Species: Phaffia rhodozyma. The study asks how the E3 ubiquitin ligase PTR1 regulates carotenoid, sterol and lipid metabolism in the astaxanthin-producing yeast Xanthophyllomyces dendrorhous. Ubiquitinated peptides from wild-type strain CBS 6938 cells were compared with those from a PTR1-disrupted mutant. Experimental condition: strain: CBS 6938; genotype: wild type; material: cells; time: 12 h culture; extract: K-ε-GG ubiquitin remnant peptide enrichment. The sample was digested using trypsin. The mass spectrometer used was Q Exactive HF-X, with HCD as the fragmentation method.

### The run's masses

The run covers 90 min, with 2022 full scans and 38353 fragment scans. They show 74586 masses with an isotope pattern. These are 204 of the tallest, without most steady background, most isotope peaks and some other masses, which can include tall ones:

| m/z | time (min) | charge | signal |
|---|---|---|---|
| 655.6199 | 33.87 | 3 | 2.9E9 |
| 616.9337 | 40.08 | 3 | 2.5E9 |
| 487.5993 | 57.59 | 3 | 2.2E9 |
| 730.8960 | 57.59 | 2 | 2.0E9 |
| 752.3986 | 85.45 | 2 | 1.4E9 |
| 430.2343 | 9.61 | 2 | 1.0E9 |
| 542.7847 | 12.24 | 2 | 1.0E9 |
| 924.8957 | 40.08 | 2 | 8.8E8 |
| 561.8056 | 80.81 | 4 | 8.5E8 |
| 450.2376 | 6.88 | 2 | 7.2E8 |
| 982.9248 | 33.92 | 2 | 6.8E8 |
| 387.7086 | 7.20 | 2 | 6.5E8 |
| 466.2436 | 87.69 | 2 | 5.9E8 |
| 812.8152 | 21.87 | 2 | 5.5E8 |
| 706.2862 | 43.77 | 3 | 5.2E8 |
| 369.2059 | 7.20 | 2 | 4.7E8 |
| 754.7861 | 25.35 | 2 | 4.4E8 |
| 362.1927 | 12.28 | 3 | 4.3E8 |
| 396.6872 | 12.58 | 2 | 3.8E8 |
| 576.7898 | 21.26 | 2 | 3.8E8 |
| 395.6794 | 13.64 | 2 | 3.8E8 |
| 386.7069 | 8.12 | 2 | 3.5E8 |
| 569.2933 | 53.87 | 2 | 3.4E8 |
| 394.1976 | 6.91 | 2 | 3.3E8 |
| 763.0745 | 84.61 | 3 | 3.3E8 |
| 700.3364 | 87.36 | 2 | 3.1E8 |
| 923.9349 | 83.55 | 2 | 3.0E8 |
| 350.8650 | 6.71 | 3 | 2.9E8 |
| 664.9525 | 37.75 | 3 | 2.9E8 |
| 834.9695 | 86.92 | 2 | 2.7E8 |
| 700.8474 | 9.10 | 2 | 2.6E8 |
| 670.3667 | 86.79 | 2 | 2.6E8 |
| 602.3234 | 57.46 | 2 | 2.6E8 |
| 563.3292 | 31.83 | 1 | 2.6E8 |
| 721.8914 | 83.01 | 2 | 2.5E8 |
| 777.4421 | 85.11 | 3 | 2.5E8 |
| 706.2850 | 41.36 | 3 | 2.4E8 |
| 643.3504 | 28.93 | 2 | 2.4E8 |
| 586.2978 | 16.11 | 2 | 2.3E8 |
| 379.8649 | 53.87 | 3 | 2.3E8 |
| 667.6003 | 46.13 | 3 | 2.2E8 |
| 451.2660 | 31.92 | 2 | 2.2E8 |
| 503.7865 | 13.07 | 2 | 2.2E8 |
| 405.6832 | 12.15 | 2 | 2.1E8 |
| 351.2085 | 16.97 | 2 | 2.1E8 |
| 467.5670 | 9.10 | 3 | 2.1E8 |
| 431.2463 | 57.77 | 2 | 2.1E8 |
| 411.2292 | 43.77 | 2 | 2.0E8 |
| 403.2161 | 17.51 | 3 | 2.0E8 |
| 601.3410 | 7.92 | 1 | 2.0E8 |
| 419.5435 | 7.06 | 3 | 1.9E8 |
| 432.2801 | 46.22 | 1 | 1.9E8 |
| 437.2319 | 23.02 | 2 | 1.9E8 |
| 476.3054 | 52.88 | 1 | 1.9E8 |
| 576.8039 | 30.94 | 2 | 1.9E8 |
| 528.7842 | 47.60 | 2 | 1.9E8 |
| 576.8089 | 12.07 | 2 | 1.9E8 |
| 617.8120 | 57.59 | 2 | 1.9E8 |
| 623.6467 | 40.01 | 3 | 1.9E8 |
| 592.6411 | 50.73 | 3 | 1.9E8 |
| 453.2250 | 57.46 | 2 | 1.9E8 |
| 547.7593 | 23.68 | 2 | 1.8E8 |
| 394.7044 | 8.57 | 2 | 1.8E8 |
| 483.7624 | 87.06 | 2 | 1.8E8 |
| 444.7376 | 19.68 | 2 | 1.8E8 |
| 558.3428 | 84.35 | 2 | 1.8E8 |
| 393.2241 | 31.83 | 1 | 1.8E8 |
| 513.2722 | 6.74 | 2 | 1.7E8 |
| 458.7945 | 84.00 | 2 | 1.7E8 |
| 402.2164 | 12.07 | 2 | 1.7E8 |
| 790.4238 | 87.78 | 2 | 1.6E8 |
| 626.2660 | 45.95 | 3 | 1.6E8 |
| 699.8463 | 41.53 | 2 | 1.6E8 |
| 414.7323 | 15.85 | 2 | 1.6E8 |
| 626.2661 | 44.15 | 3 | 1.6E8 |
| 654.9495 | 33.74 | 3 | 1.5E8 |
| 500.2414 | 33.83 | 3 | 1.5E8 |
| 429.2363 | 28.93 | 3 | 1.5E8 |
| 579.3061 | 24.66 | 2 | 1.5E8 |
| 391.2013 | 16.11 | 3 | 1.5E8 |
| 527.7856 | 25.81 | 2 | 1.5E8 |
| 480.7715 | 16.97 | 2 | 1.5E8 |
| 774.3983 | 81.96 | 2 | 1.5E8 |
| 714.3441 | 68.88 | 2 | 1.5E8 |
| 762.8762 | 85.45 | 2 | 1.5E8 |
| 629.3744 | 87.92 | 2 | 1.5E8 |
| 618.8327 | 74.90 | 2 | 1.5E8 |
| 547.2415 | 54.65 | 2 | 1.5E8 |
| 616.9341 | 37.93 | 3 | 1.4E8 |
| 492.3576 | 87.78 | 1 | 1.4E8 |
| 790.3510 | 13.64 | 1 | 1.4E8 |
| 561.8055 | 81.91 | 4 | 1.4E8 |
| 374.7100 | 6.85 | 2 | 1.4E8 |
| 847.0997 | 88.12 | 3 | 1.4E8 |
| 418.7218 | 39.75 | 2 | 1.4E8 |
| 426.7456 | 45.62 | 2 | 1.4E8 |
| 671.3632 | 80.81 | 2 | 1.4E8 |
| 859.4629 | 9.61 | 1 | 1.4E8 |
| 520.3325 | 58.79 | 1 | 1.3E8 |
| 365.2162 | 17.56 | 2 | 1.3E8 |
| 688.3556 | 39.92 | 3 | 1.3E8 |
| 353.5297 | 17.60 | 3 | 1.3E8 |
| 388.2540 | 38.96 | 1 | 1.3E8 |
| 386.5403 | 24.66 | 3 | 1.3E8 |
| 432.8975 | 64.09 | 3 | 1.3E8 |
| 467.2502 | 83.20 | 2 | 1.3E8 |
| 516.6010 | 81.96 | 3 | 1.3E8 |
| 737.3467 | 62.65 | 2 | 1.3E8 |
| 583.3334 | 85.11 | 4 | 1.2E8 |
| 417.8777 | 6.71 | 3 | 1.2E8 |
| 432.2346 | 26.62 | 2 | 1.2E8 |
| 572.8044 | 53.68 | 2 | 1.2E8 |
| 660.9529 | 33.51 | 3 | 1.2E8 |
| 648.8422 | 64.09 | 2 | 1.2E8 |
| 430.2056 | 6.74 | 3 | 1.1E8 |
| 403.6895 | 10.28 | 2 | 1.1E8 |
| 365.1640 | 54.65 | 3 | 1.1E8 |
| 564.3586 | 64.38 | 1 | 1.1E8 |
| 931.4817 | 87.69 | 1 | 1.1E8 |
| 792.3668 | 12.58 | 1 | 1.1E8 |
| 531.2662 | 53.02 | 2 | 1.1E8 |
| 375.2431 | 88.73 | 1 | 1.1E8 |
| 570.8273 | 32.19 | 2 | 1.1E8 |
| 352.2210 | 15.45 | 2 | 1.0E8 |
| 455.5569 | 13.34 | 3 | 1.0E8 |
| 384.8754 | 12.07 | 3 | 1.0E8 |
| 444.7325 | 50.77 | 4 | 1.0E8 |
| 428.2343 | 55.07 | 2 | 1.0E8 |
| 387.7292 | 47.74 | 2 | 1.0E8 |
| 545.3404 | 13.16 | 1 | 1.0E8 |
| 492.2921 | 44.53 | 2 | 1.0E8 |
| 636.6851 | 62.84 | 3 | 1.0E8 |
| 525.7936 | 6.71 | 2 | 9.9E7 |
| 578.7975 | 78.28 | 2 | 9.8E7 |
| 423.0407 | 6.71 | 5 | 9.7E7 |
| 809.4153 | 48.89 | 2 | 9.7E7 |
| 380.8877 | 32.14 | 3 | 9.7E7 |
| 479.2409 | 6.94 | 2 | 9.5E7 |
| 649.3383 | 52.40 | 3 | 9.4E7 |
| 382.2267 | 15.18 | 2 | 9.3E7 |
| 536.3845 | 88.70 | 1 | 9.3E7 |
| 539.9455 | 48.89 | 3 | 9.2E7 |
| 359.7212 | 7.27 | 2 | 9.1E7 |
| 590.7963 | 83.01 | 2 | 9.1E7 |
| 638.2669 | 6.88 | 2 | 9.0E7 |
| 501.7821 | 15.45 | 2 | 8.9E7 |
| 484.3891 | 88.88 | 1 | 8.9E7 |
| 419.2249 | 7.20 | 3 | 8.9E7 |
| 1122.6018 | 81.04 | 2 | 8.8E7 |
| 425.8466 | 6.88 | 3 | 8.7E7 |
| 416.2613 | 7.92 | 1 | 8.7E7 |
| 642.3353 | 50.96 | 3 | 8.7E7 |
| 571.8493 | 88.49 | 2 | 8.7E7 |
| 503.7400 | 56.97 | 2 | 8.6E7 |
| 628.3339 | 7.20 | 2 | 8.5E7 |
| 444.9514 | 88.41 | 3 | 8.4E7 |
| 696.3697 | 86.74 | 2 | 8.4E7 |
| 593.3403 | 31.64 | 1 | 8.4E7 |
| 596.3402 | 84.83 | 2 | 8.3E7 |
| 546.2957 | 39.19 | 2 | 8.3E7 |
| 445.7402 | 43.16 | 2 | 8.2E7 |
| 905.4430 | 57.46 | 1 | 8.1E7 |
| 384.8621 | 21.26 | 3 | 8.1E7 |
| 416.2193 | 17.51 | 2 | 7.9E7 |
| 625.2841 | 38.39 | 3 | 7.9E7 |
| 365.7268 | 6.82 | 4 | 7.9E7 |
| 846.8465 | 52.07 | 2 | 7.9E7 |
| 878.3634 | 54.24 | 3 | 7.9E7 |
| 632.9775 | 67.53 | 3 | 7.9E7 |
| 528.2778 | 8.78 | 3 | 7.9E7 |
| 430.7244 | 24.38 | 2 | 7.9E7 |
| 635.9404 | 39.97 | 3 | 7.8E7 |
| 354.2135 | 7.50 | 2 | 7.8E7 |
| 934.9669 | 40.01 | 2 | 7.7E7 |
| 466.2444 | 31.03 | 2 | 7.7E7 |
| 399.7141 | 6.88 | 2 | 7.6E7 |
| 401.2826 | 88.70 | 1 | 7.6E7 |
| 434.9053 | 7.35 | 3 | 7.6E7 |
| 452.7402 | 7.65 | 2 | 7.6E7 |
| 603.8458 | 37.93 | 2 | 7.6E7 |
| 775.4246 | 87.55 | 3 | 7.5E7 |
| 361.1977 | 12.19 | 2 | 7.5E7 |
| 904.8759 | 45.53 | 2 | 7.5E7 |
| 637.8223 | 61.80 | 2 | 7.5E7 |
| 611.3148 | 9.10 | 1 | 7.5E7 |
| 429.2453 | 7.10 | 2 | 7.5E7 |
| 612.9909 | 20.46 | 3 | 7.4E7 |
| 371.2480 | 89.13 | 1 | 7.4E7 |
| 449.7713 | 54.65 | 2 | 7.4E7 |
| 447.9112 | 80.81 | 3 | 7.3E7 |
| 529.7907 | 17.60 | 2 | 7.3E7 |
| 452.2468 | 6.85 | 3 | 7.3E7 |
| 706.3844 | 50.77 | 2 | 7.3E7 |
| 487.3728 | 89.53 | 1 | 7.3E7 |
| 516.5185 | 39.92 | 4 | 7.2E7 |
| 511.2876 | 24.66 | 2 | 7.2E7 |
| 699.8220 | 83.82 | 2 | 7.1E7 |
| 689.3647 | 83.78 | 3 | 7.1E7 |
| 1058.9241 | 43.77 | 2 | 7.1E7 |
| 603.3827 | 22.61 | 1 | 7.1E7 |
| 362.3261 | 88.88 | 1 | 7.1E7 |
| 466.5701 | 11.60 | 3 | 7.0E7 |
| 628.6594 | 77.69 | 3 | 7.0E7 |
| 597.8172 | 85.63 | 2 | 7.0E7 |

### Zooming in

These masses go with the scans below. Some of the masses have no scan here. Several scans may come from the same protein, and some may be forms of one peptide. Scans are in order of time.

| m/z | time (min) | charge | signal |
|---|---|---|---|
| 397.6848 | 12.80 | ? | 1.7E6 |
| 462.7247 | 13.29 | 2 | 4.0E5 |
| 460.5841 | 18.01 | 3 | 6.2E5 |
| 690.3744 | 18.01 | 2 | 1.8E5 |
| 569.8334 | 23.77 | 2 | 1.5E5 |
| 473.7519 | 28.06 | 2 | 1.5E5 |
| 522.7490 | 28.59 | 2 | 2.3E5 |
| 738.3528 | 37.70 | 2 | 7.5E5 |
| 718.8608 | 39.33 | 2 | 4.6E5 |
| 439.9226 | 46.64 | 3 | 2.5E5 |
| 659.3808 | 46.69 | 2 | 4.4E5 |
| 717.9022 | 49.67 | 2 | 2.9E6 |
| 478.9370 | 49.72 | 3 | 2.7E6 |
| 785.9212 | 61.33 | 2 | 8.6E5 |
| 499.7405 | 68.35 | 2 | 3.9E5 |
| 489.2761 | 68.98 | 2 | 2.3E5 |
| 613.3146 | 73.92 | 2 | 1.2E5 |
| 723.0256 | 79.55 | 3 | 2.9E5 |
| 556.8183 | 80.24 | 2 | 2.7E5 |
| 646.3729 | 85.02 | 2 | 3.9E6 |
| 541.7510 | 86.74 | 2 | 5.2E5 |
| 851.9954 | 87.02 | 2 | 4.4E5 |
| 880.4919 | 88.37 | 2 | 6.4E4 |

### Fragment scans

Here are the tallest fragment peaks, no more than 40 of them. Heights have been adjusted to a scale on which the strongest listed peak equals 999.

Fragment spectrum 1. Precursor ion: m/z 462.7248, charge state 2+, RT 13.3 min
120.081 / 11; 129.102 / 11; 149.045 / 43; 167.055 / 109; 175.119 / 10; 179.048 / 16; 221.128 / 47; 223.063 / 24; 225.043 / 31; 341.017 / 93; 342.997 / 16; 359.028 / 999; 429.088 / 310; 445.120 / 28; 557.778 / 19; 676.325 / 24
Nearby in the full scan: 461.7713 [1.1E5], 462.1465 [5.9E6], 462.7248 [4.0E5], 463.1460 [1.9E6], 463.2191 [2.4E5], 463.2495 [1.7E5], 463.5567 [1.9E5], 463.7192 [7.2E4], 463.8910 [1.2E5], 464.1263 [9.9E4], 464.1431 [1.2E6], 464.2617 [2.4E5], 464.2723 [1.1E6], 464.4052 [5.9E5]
Ranked matches: {"TFNAQDTK": 0.60}
Peak annotations:
a2: 221.13
y6: 676.33
y1-H2O: 129.10
immonium F: 120.08

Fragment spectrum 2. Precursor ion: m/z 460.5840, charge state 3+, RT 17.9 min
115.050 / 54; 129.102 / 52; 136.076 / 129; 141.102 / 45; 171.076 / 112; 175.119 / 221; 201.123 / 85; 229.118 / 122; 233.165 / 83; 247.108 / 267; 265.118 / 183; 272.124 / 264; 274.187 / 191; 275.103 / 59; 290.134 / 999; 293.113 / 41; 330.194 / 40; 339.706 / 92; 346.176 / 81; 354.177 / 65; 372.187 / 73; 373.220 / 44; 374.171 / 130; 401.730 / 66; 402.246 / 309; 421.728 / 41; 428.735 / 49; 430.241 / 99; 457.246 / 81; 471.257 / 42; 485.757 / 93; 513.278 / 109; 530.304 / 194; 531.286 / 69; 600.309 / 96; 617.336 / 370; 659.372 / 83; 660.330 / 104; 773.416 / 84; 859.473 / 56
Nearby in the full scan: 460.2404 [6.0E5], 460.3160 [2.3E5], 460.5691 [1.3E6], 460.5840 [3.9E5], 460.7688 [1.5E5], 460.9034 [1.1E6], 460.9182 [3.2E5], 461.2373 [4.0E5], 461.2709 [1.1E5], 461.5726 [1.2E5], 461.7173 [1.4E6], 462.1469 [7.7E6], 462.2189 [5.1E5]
Ranked matches: {"K(+114.04)NHIIEQEVR": 0.90}
Peak annotations:
y1: 175.12
y2: 274.19
y4-H2O: 513.28
y5: 660.33
y6: 773.42
y4: 531.29

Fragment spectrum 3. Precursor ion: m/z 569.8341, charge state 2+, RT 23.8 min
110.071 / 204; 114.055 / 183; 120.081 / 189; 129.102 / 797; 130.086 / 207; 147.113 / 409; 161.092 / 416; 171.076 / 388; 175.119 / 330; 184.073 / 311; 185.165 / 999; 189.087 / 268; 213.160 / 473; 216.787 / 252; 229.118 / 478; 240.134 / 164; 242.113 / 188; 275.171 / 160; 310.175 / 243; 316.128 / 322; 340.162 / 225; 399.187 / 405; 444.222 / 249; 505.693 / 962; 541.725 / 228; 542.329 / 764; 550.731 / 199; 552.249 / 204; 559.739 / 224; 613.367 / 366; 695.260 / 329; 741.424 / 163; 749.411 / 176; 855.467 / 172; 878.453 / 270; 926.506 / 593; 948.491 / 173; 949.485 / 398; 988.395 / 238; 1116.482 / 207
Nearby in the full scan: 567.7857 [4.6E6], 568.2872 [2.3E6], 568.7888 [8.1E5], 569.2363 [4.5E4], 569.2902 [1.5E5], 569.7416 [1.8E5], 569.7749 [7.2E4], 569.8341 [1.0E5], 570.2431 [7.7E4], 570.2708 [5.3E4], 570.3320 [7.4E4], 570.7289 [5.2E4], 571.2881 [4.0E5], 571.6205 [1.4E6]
Ranked matches: {"IVANQAPAVQK": 0.99}
Peak annotations:
a2: 185.17
y1-H2O: 129.10
y5: 542.33
y9: 926.51
b2: 213.16
y1: 147.11
y6: 613.37
y1-NH3: 130.09
y8: 855.47
int. APA: 240.13
y7: 741.42
y2: 275.17

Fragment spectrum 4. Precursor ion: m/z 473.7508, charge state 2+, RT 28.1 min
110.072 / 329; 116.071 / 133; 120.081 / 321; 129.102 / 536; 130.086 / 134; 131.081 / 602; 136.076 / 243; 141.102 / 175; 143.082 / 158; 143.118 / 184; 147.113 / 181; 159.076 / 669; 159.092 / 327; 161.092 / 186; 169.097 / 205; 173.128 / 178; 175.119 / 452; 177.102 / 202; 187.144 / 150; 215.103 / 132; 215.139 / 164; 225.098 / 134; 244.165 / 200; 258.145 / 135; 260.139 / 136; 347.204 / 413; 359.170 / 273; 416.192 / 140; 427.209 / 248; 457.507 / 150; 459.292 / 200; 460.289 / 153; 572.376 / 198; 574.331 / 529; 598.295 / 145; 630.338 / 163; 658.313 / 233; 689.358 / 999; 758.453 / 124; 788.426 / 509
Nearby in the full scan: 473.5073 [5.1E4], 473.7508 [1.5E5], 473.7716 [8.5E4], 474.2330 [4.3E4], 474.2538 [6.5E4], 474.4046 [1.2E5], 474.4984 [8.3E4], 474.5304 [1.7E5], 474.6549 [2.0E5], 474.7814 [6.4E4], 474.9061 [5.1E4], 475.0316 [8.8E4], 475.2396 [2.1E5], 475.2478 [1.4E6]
Ranked matches: {"SAVDNITAR": 0.99}
Peak annotations:
y6: 689.36
b2: 159.08
a2: 131.08
y5: 574.33
y7: 788.43
y1: 175.12
y3: 347.20
int. IT: 215.14
y4: 460.29
int. IT-CO: 187.14
b3: 258.15
int. VD: 215.10

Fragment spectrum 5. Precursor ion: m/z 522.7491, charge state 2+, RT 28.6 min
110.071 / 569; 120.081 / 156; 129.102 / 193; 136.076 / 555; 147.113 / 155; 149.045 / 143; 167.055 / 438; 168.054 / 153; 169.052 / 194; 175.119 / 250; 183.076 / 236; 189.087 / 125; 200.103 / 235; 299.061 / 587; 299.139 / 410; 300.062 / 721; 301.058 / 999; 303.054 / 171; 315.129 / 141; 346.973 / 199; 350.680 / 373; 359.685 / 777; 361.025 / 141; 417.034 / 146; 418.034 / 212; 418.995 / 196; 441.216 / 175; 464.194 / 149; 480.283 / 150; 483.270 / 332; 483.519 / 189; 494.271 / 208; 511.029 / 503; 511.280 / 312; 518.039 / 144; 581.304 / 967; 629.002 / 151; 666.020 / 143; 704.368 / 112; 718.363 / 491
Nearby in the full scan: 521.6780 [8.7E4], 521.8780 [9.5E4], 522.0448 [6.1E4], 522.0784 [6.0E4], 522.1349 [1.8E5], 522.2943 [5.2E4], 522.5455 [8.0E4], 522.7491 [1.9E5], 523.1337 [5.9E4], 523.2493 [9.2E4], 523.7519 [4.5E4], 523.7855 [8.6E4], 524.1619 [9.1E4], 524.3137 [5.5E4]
Ranked matches: {"YYHSAFTR": 0.99}
Peak annotations:
y5: 581.30
y6(2+): 359.69
immonium H: 110.07
immonium Y: 136.08
y6: 718.36
a2: 299.14
y6-H2O(2+): 350.68
y1: 175.12
y4: 494.27
y7(2+): 441.22
immonium F: 120.08
b3: 464.19

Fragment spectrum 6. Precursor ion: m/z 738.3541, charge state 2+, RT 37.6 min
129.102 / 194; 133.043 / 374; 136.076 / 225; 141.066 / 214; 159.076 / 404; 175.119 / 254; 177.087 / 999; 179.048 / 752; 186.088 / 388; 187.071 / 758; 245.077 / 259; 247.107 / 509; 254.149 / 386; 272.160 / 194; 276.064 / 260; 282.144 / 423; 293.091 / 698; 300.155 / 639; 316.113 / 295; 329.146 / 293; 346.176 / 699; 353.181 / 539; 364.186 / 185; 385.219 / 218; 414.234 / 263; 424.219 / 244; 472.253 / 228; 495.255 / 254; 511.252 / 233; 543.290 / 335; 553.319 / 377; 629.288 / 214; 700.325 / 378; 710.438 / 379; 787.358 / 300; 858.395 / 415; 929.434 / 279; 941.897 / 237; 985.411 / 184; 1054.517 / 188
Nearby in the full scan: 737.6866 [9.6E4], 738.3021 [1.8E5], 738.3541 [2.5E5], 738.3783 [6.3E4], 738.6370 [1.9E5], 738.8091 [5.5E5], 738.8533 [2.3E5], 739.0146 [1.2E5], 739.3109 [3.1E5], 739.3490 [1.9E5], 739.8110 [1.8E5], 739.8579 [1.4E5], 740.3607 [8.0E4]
Ranked matches: {"EGIAASAK(+114.04)AADEASA": 0.60}
Peak annotations:
y2: 177.09
b2: 187.07
b3: 300.16
b4-H2O: 353.18
b3-H2O: 282.14
y8-H2O: 858.40
a2: 159.08
int. ADE: 316.11
y9-H2O: 929.43
b5-H2O: 424.22
b6-H2O: 511.25
int. ASAK(+114.04): 472.25
int. AK(+114.04)A: 385.22
a3: 272.16

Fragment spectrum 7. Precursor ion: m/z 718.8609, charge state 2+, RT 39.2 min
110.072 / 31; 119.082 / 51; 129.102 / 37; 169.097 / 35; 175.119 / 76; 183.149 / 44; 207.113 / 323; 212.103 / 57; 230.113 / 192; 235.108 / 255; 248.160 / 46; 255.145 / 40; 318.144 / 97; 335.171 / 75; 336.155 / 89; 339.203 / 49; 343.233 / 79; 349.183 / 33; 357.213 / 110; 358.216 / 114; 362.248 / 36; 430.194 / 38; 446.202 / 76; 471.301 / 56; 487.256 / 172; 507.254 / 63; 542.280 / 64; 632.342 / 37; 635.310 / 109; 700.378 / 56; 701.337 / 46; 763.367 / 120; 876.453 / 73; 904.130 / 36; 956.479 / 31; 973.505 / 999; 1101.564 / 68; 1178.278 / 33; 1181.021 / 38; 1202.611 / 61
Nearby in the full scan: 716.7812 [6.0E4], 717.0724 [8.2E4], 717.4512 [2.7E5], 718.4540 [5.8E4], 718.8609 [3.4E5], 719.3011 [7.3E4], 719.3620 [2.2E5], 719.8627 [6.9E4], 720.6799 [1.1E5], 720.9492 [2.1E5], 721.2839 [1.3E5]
Ranked matches: {"SFTQPIQQSASSR": 0.99}
Peak annotations:
y9: 973.51
a2: 207.11
b2: 235.11
int. TQ: 230.11
y9(2+): 487.26
y7: 763.37
y6: 635.31
b3-H2O: 318.14
b3: 336.16
b4-H2O: 446.20
y1: 175.12
y8: 876.45
y10: 1101.56
y10-H2O(2+): 542.28
y5: 507.25
y11: 1202.61
int. TQ-H2O: 212.10
int. QPI: 339.20
y3: 349.18
y9-NH3: 956.48

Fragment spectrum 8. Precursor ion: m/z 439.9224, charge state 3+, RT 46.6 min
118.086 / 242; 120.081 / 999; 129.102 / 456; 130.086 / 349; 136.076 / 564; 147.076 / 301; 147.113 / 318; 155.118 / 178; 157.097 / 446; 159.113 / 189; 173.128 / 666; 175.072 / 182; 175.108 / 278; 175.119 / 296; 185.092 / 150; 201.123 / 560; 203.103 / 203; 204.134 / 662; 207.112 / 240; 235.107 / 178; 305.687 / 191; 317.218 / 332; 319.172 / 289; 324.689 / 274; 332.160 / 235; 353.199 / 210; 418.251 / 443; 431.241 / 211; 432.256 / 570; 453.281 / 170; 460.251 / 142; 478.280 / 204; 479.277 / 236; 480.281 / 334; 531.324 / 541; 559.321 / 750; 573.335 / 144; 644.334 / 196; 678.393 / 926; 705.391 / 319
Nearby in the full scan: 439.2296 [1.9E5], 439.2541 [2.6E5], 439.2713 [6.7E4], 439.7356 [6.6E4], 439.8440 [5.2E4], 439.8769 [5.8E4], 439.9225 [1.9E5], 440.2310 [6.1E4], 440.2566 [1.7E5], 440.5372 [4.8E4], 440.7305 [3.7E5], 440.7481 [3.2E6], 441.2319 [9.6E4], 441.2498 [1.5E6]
Ranked matches: {"LSPGQK(+114.04)LYLGK": 0.99}
Peak annotations:
y9(2+): 559.32
a2: 173.13
y2: 204.13
immonium Y: 136.08
b2: 201.12
y1-H2O: 129.10
y6(2+): 418.25
y1-NH3: 130.09
y4: 480.28
y3: 317.22
y1: 147.11
y3(2+): 159.11

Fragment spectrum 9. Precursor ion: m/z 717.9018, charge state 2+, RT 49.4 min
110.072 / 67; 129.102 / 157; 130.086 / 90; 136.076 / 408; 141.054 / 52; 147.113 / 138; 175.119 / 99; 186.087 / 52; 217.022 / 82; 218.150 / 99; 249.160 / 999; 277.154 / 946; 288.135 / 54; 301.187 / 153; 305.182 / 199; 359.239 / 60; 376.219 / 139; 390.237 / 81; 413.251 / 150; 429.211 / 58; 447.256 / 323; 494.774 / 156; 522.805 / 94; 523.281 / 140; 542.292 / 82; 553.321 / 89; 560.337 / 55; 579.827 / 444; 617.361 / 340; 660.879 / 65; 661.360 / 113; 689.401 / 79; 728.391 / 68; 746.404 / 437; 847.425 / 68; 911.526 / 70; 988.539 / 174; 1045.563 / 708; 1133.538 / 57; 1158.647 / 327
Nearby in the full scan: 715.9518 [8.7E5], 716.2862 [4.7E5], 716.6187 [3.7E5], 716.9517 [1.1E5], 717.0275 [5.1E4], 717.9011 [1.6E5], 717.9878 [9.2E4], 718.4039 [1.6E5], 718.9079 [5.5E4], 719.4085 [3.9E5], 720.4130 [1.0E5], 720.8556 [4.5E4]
Ranked matches: {"LYLGK(+114.04)EGIAASAK": 0.99}
Peak annotations:
a2: 249.16
b2: 277.15
y10: 1045.56
y11(2+): 579.83
y8: 746.40
immonium Y: 136.08
y7: 617.36
y11: 1158.65
b4: 447.26
y3: 305.18
b8: 988.54
y1-H2O: 129.10
b8(2+): 494.77
int. LGK(+114.04): 413.25
y10(2+): 523.28
y4: 376.22
y1: 147.11
y12(2+): 661.36
y2: 218.15
y1-NH3: 130.09
int. LGK(+114.04)E: 542.29
b3: 390.24
b5: 689.40
y8-H2O: 728.39
int. GK(+114.04)E: 429.21
y6: 560.34

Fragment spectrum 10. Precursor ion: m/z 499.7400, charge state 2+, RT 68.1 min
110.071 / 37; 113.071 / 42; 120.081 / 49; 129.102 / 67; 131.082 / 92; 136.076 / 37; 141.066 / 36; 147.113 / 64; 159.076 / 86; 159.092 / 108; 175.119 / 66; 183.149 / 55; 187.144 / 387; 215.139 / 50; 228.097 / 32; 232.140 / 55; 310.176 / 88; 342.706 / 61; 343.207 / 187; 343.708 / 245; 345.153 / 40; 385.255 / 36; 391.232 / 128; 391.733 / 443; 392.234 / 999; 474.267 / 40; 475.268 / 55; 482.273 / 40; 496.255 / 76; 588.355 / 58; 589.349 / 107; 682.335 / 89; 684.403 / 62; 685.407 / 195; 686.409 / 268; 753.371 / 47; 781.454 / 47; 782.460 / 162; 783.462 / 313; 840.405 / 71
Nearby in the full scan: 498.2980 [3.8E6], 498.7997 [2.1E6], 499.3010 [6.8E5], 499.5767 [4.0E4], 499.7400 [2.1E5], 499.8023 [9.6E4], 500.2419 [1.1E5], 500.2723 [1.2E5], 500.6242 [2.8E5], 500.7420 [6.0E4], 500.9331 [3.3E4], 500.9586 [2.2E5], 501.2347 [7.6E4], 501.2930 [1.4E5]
Ranked matches: {"GTSAWWYK": 0.99}
Peak annotations:
immonium W: 159.09
a2: 131.08
y4: 682.34
y2: 310.18
b2: 159.08
y3: 496.26
y6: 840.41
y1-H2O: 129.10
y1: 147.11
y5: 753.37
immonium Y: 136.08
b2-H2O: 141.07
b3-H2O: 228.10

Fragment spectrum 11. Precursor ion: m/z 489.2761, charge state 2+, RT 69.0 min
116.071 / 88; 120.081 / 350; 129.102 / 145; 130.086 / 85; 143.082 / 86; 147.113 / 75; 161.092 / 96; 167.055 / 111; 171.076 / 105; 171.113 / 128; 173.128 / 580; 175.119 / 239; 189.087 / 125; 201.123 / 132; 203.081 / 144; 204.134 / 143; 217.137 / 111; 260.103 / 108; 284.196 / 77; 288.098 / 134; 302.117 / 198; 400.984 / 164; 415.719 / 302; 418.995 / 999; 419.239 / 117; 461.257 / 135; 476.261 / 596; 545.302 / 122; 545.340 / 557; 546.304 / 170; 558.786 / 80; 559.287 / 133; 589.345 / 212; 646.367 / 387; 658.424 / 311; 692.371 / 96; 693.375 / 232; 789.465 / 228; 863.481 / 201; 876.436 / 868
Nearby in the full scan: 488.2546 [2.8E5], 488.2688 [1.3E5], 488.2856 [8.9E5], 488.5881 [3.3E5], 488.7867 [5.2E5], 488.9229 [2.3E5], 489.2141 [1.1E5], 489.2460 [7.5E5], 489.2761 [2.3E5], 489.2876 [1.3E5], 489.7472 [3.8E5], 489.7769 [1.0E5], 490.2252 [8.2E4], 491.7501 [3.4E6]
Ranked matches: {"STMLGVLTR": 0.99}
Peak annotations:
y5: 545.34
y6: 658.42
y1: 175.12
y7: 789.47
b3-H2O: 302.12
b2: 189.09
b2-H2O: 171.08
a2: 161.09

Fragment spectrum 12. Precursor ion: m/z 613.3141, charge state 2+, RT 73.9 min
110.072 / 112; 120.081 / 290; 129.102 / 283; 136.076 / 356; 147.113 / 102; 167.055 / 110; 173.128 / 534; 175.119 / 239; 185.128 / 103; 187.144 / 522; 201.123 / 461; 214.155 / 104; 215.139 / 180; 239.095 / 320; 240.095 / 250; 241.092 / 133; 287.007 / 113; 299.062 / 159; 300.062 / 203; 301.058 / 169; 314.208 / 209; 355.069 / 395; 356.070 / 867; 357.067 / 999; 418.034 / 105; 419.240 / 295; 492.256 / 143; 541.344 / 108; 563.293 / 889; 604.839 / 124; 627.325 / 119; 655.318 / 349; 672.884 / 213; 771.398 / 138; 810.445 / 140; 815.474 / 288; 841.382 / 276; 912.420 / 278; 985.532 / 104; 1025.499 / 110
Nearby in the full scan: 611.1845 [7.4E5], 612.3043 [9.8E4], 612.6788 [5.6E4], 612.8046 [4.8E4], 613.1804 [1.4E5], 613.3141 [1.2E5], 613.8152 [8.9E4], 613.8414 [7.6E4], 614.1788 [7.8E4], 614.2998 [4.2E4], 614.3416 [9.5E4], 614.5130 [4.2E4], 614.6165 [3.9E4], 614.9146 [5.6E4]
Ranked matches: {"SLLAYDPYQR": 0.99}
Peak annotations:
y4: 563.29
a2: 173.13
b2: 201.12
immonium Y: 136.08
y7: 912.42
y6: 841.38
y1: 175.12
b3: 314.21
y8: 1025.50

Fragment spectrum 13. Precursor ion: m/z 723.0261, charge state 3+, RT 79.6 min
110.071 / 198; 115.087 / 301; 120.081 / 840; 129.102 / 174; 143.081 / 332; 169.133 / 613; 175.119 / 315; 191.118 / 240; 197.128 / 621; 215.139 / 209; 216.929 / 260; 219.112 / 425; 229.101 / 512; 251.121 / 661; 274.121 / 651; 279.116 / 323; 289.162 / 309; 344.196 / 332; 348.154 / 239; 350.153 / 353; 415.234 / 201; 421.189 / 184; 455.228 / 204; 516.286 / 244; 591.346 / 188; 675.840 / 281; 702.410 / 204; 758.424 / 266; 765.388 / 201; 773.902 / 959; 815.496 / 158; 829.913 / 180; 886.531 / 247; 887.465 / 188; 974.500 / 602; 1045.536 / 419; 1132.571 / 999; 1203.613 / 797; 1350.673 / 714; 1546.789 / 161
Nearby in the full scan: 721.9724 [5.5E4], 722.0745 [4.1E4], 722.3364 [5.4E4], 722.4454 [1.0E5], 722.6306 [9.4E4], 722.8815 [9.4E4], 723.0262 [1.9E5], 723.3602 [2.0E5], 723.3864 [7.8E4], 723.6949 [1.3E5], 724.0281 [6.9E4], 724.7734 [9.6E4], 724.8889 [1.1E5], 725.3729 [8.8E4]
Ranked matches: {"AAMFAEPVFASASEK(+114.04)NINR": 0.99}
Peak annotations:
y9: 1132.57
y13(2+): 773.90
immonium F: 120.08
y10: 1203.61
y11: 1350.67
int. MF-CO: 251.12
b3: 274.12
int. PV: 197.13
int. PV-CO: 169.13
y7: 974.50
int. FA: 219.11
y8: 1045.54
int. AMF: 350.15
b2: 143.08
int. PVF: 344.20
int. MF: 279.12
y1: 175.12
y2: 289.16
a2: 115.09
y11(2+): 675.84
y5: 758.42
y4: 516.29
int. FA-CO: 191.12
int. FAE: 348.15
int. PVFA: 415.23
y13-NH3(2+): 765.39
y6: 887.47
b4: 421.19
y14-NH3(2+): 829.91
y13: 1546.79

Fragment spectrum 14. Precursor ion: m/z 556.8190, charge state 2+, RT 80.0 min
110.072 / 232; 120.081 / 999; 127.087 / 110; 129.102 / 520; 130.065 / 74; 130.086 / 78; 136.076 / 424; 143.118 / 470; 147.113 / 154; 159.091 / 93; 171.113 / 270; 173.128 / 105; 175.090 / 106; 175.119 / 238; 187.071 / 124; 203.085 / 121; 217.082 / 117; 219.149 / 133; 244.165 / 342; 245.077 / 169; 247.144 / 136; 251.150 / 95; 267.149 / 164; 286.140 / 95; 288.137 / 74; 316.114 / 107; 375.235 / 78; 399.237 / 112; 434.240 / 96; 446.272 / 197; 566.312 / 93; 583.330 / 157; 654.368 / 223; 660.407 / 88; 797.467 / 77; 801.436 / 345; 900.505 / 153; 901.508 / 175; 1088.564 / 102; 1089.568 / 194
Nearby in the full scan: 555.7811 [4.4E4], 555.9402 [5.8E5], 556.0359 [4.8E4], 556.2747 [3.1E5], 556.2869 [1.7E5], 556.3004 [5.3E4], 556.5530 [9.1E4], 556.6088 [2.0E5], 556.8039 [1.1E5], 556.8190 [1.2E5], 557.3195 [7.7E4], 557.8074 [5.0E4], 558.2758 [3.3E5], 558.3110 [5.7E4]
Ranked matches: {"AMLHLIWTK": 0.99}
Peak annotations:
y1-H2O: 129.10
immonium H: 110.07
y1: 147.11
b2: 203.09
y6(2+): 399.24
a2: 175.09
y3: 434.24
b5: 566.31
immonium W: 159.09
y5: 660.41
y1-NH3: 130.09
y6: 797.47
Further peaks fit a co-eluting peptide: VADEYGMVFAHTGLR/3 at m/z 555.94, with b2 171.11, y1 175.12, b3 286.14, y4 446.27, y5 583.33, y6 654.37, y7 801.44, y8 900.51, y10 1088.56

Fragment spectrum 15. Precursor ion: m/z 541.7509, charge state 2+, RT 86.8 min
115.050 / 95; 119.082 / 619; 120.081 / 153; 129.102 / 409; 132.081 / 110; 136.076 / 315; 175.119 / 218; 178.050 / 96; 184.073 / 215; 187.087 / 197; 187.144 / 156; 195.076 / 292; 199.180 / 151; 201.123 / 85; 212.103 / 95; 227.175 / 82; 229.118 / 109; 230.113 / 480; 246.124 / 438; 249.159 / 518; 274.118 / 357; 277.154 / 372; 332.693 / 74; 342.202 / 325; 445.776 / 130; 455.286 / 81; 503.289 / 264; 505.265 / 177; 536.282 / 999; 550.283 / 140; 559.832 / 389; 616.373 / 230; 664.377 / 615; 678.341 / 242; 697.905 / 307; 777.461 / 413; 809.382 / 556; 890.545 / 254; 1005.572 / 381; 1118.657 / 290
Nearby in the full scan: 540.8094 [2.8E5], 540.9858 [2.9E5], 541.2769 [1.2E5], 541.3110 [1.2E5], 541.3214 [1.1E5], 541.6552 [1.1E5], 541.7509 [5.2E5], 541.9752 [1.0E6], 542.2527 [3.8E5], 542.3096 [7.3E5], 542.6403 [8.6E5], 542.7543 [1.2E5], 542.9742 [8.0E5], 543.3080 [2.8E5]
Ranked matches: {"SWMQMMLR": 0.99}
Peak annotations:
y6: 809.38
a2: 246.12
b2: 274.12
y5: 678.34
y1: 175.12
y4: 550.28

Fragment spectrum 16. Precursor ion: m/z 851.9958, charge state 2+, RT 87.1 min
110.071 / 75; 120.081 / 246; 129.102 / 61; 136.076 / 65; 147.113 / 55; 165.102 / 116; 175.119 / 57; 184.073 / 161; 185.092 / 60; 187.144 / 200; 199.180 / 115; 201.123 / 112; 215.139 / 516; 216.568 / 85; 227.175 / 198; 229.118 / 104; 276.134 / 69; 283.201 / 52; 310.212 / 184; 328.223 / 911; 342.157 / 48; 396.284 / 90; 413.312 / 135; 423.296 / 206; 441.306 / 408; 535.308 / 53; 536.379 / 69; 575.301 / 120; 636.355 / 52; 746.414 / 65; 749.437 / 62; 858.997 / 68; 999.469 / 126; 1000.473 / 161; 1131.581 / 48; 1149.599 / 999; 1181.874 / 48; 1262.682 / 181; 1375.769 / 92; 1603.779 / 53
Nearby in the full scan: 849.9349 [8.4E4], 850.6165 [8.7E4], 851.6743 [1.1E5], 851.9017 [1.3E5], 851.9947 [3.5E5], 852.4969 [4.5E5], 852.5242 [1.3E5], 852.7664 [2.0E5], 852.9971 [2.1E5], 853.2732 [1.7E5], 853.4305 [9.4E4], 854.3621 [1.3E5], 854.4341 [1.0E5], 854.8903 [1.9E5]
Ranked matches: {"TLLLLPTSDLTTSSIK": 0.99}
Peak annotations:
y11: 1149.60
b3: 328.22
b2: 215.14
b4: 441.31
b4-H2O: 423.30
a2: 187.14
int. LL: 227.18
b3-H2O: 310.21
y12: 1262.68
a4: 413.31
y11(2+): 575.30
int. LL-CO: 199.18
int. SI: 201.12
int. DL: 229.12
y13: 1375.77
b5-H2O: 536.38
y7: 749.44
y1-H2O: 129.10
y1: 147.11
y5: 535.31
y6: 636.36
y11-H2O: 1131.58

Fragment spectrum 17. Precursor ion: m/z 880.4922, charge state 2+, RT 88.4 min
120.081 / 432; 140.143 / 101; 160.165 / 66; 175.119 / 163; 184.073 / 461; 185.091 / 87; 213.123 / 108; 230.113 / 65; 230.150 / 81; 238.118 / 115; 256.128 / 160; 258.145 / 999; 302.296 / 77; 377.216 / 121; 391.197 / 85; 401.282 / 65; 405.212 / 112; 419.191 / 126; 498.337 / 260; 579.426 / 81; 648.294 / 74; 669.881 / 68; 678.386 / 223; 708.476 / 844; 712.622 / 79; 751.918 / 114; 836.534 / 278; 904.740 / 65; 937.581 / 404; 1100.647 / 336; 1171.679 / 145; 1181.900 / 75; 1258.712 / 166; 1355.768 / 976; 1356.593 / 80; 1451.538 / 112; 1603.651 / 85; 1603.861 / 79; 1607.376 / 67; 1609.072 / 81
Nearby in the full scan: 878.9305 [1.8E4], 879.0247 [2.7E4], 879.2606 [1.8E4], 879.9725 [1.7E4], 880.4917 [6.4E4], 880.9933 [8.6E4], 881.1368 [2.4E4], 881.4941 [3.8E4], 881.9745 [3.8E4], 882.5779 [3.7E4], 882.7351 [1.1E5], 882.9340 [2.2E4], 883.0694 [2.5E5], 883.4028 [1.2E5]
Ranked matches: {"SGLFPSAYTQPLPLIR": 0.99}
Peak annotations:
b3: 258.15
y12: 1355.77
y6: 708.48
immonium F: 120.08
y8: 937.58
y9: 1100.65
y7: 836.53
y4: 498.34
y12(2+): 678.39
y11: 1258.71
y1: 175.12
int. PSA: 256.13
y10: 1171.68
int. PSAY: 419.19
a4: 377.22
int. PSA-H2O: 238.12
y13(2+): 751.92
b4: 405.21
int. PS: 185.09
a3: 230.15
int. PSAYTQ: 648.29
y3: 401.28
int. TQ: 230.11

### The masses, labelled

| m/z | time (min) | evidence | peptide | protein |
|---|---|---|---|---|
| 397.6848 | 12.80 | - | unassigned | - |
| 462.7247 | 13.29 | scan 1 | TFNAQDTK (uncertain) | Condensin complex subunit 1 (A0A0F7SH20), if the peptide is right |
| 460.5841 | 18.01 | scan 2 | K(+114.04)NHIIEQEVR | Uncharacterized protein (A0A0F7SFH0) |
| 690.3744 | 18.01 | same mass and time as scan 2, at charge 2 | K(+114.04)NHIIEQEVR | Uncharacterized protein (A0A0F7SFH0) |
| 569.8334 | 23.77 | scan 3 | IVANQAPAVQK | Uncharacterized integral membrane protein (A0A0F7SY06) |
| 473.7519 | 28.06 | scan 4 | SAVDNITAR | Uncharacterized integral membrane protein (A0A0F7SY06) |
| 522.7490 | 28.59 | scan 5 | YYHSAFTR | Uncharacterized integral membrane protein (A0A0F7SY06) |
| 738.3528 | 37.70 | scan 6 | EGIAASAK(+114.04)AADEASA (uncertain) | Uncharacterized protein (A0A0F7SFH0), if the peptide is right |
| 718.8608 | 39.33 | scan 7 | SFTQPIQQSASSR | Lysophosphatidic acid acyltransferase endophilin/SH3GL, involved in synaptic vesicle formation (A0A0F7SV19) |
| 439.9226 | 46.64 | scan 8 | LSPGQK(+114.04)LYLGK | Uncharacterized protein (A0A0F7SFH0) |
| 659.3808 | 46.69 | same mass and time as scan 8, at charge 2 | LSPGQK(+114.04)LYLGK | Uncharacterized protein (A0A0F7SFH0) |
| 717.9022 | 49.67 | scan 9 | LYLGK(+114.04)EGIAASAK | Uncharacterized protein (A0A0F7SFH0) |
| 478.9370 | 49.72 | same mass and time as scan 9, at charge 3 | LYLGK(+114.04)EGIAASAK | Uncharacterized protein (A0A0F7SFH0) |
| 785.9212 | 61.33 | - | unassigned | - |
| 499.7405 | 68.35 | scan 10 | GTSAWWYK | Uncharacterized integral membrane protein (A0A0F7SY06) |
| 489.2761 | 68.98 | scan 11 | STMLGVLTR | GTP-binding protein GP-1 (A0A0F7SYT6) |
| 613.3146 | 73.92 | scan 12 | SLLAYDPYQR | [RNA-polymerase]-subunit kinase (A0A0F7SGX2) |
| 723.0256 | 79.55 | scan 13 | AAMFAEPVFASASEK(+114.04)NINR | Lysophosphatidic acid acyltransferase endophilin/SH3GL, involved in synaptic vesicle formation (A0A0F7SV19) |
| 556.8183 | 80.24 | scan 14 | AMLHLIWTK | Condensin complex subunit 1 (A0A0F7SH20) |
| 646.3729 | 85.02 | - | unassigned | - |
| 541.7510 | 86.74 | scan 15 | SWMQMMLR | [RNA-polymerase]-subunit kinase (A0A0F7SGX2) |
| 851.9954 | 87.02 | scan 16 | TLLLLPTSDLTTSSIK | GTP-binding protein GP-1 (A0A0F7SYT6) |
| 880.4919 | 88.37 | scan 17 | SGLFPSAYTQPLPLIR | Lysophosphatidic acid acyltransferase endophilin/SH3GL, involved in synaptic vesicle formation (A0A0F7SV19) |

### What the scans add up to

- Scans 2, 8 and 9: 3 peptides of Uncharacterized protein (A0A0F7SFH0, Phaffia rhodozyma). These scans cover residues 25-34 and 101-119 of its 126 residues. Scan 6 may belong here too.
- Scans 3, 4, 5 and 10: 4 peptides of Uncharacterized integral membrane protein (A0A0F7SY06, Phaffia rhodozyma). These scans cover residues 32-39, 203-219 and 223-233 of its 271 residues.
- Scans 7, 13 and 17: 3 peptides of Lysophosphatidic acid acyltransferase endophilin/SH3GL, involved in synaptic vesicle formation (A0A0F7SV19, Phaffia rhodozyma). These scans cover residues 296-314, 459-474 and 495-507 of its 685 residues.
- Scans 11 and 16: 2 peptides of GTP-binding protein GP-1 (A0A0F7SYT6, Phaffia rhodozyma). These scans cover residues 100-115 and 229-237 of its 656 residues.
- Scans 12 and 15: 2 peptides of [RNA-polymerase]-subunit kinase (A0A0F7SGX2, Phaffia rhodozyma). These scans cover residues 107-114 and 265-274 of its 368 residues.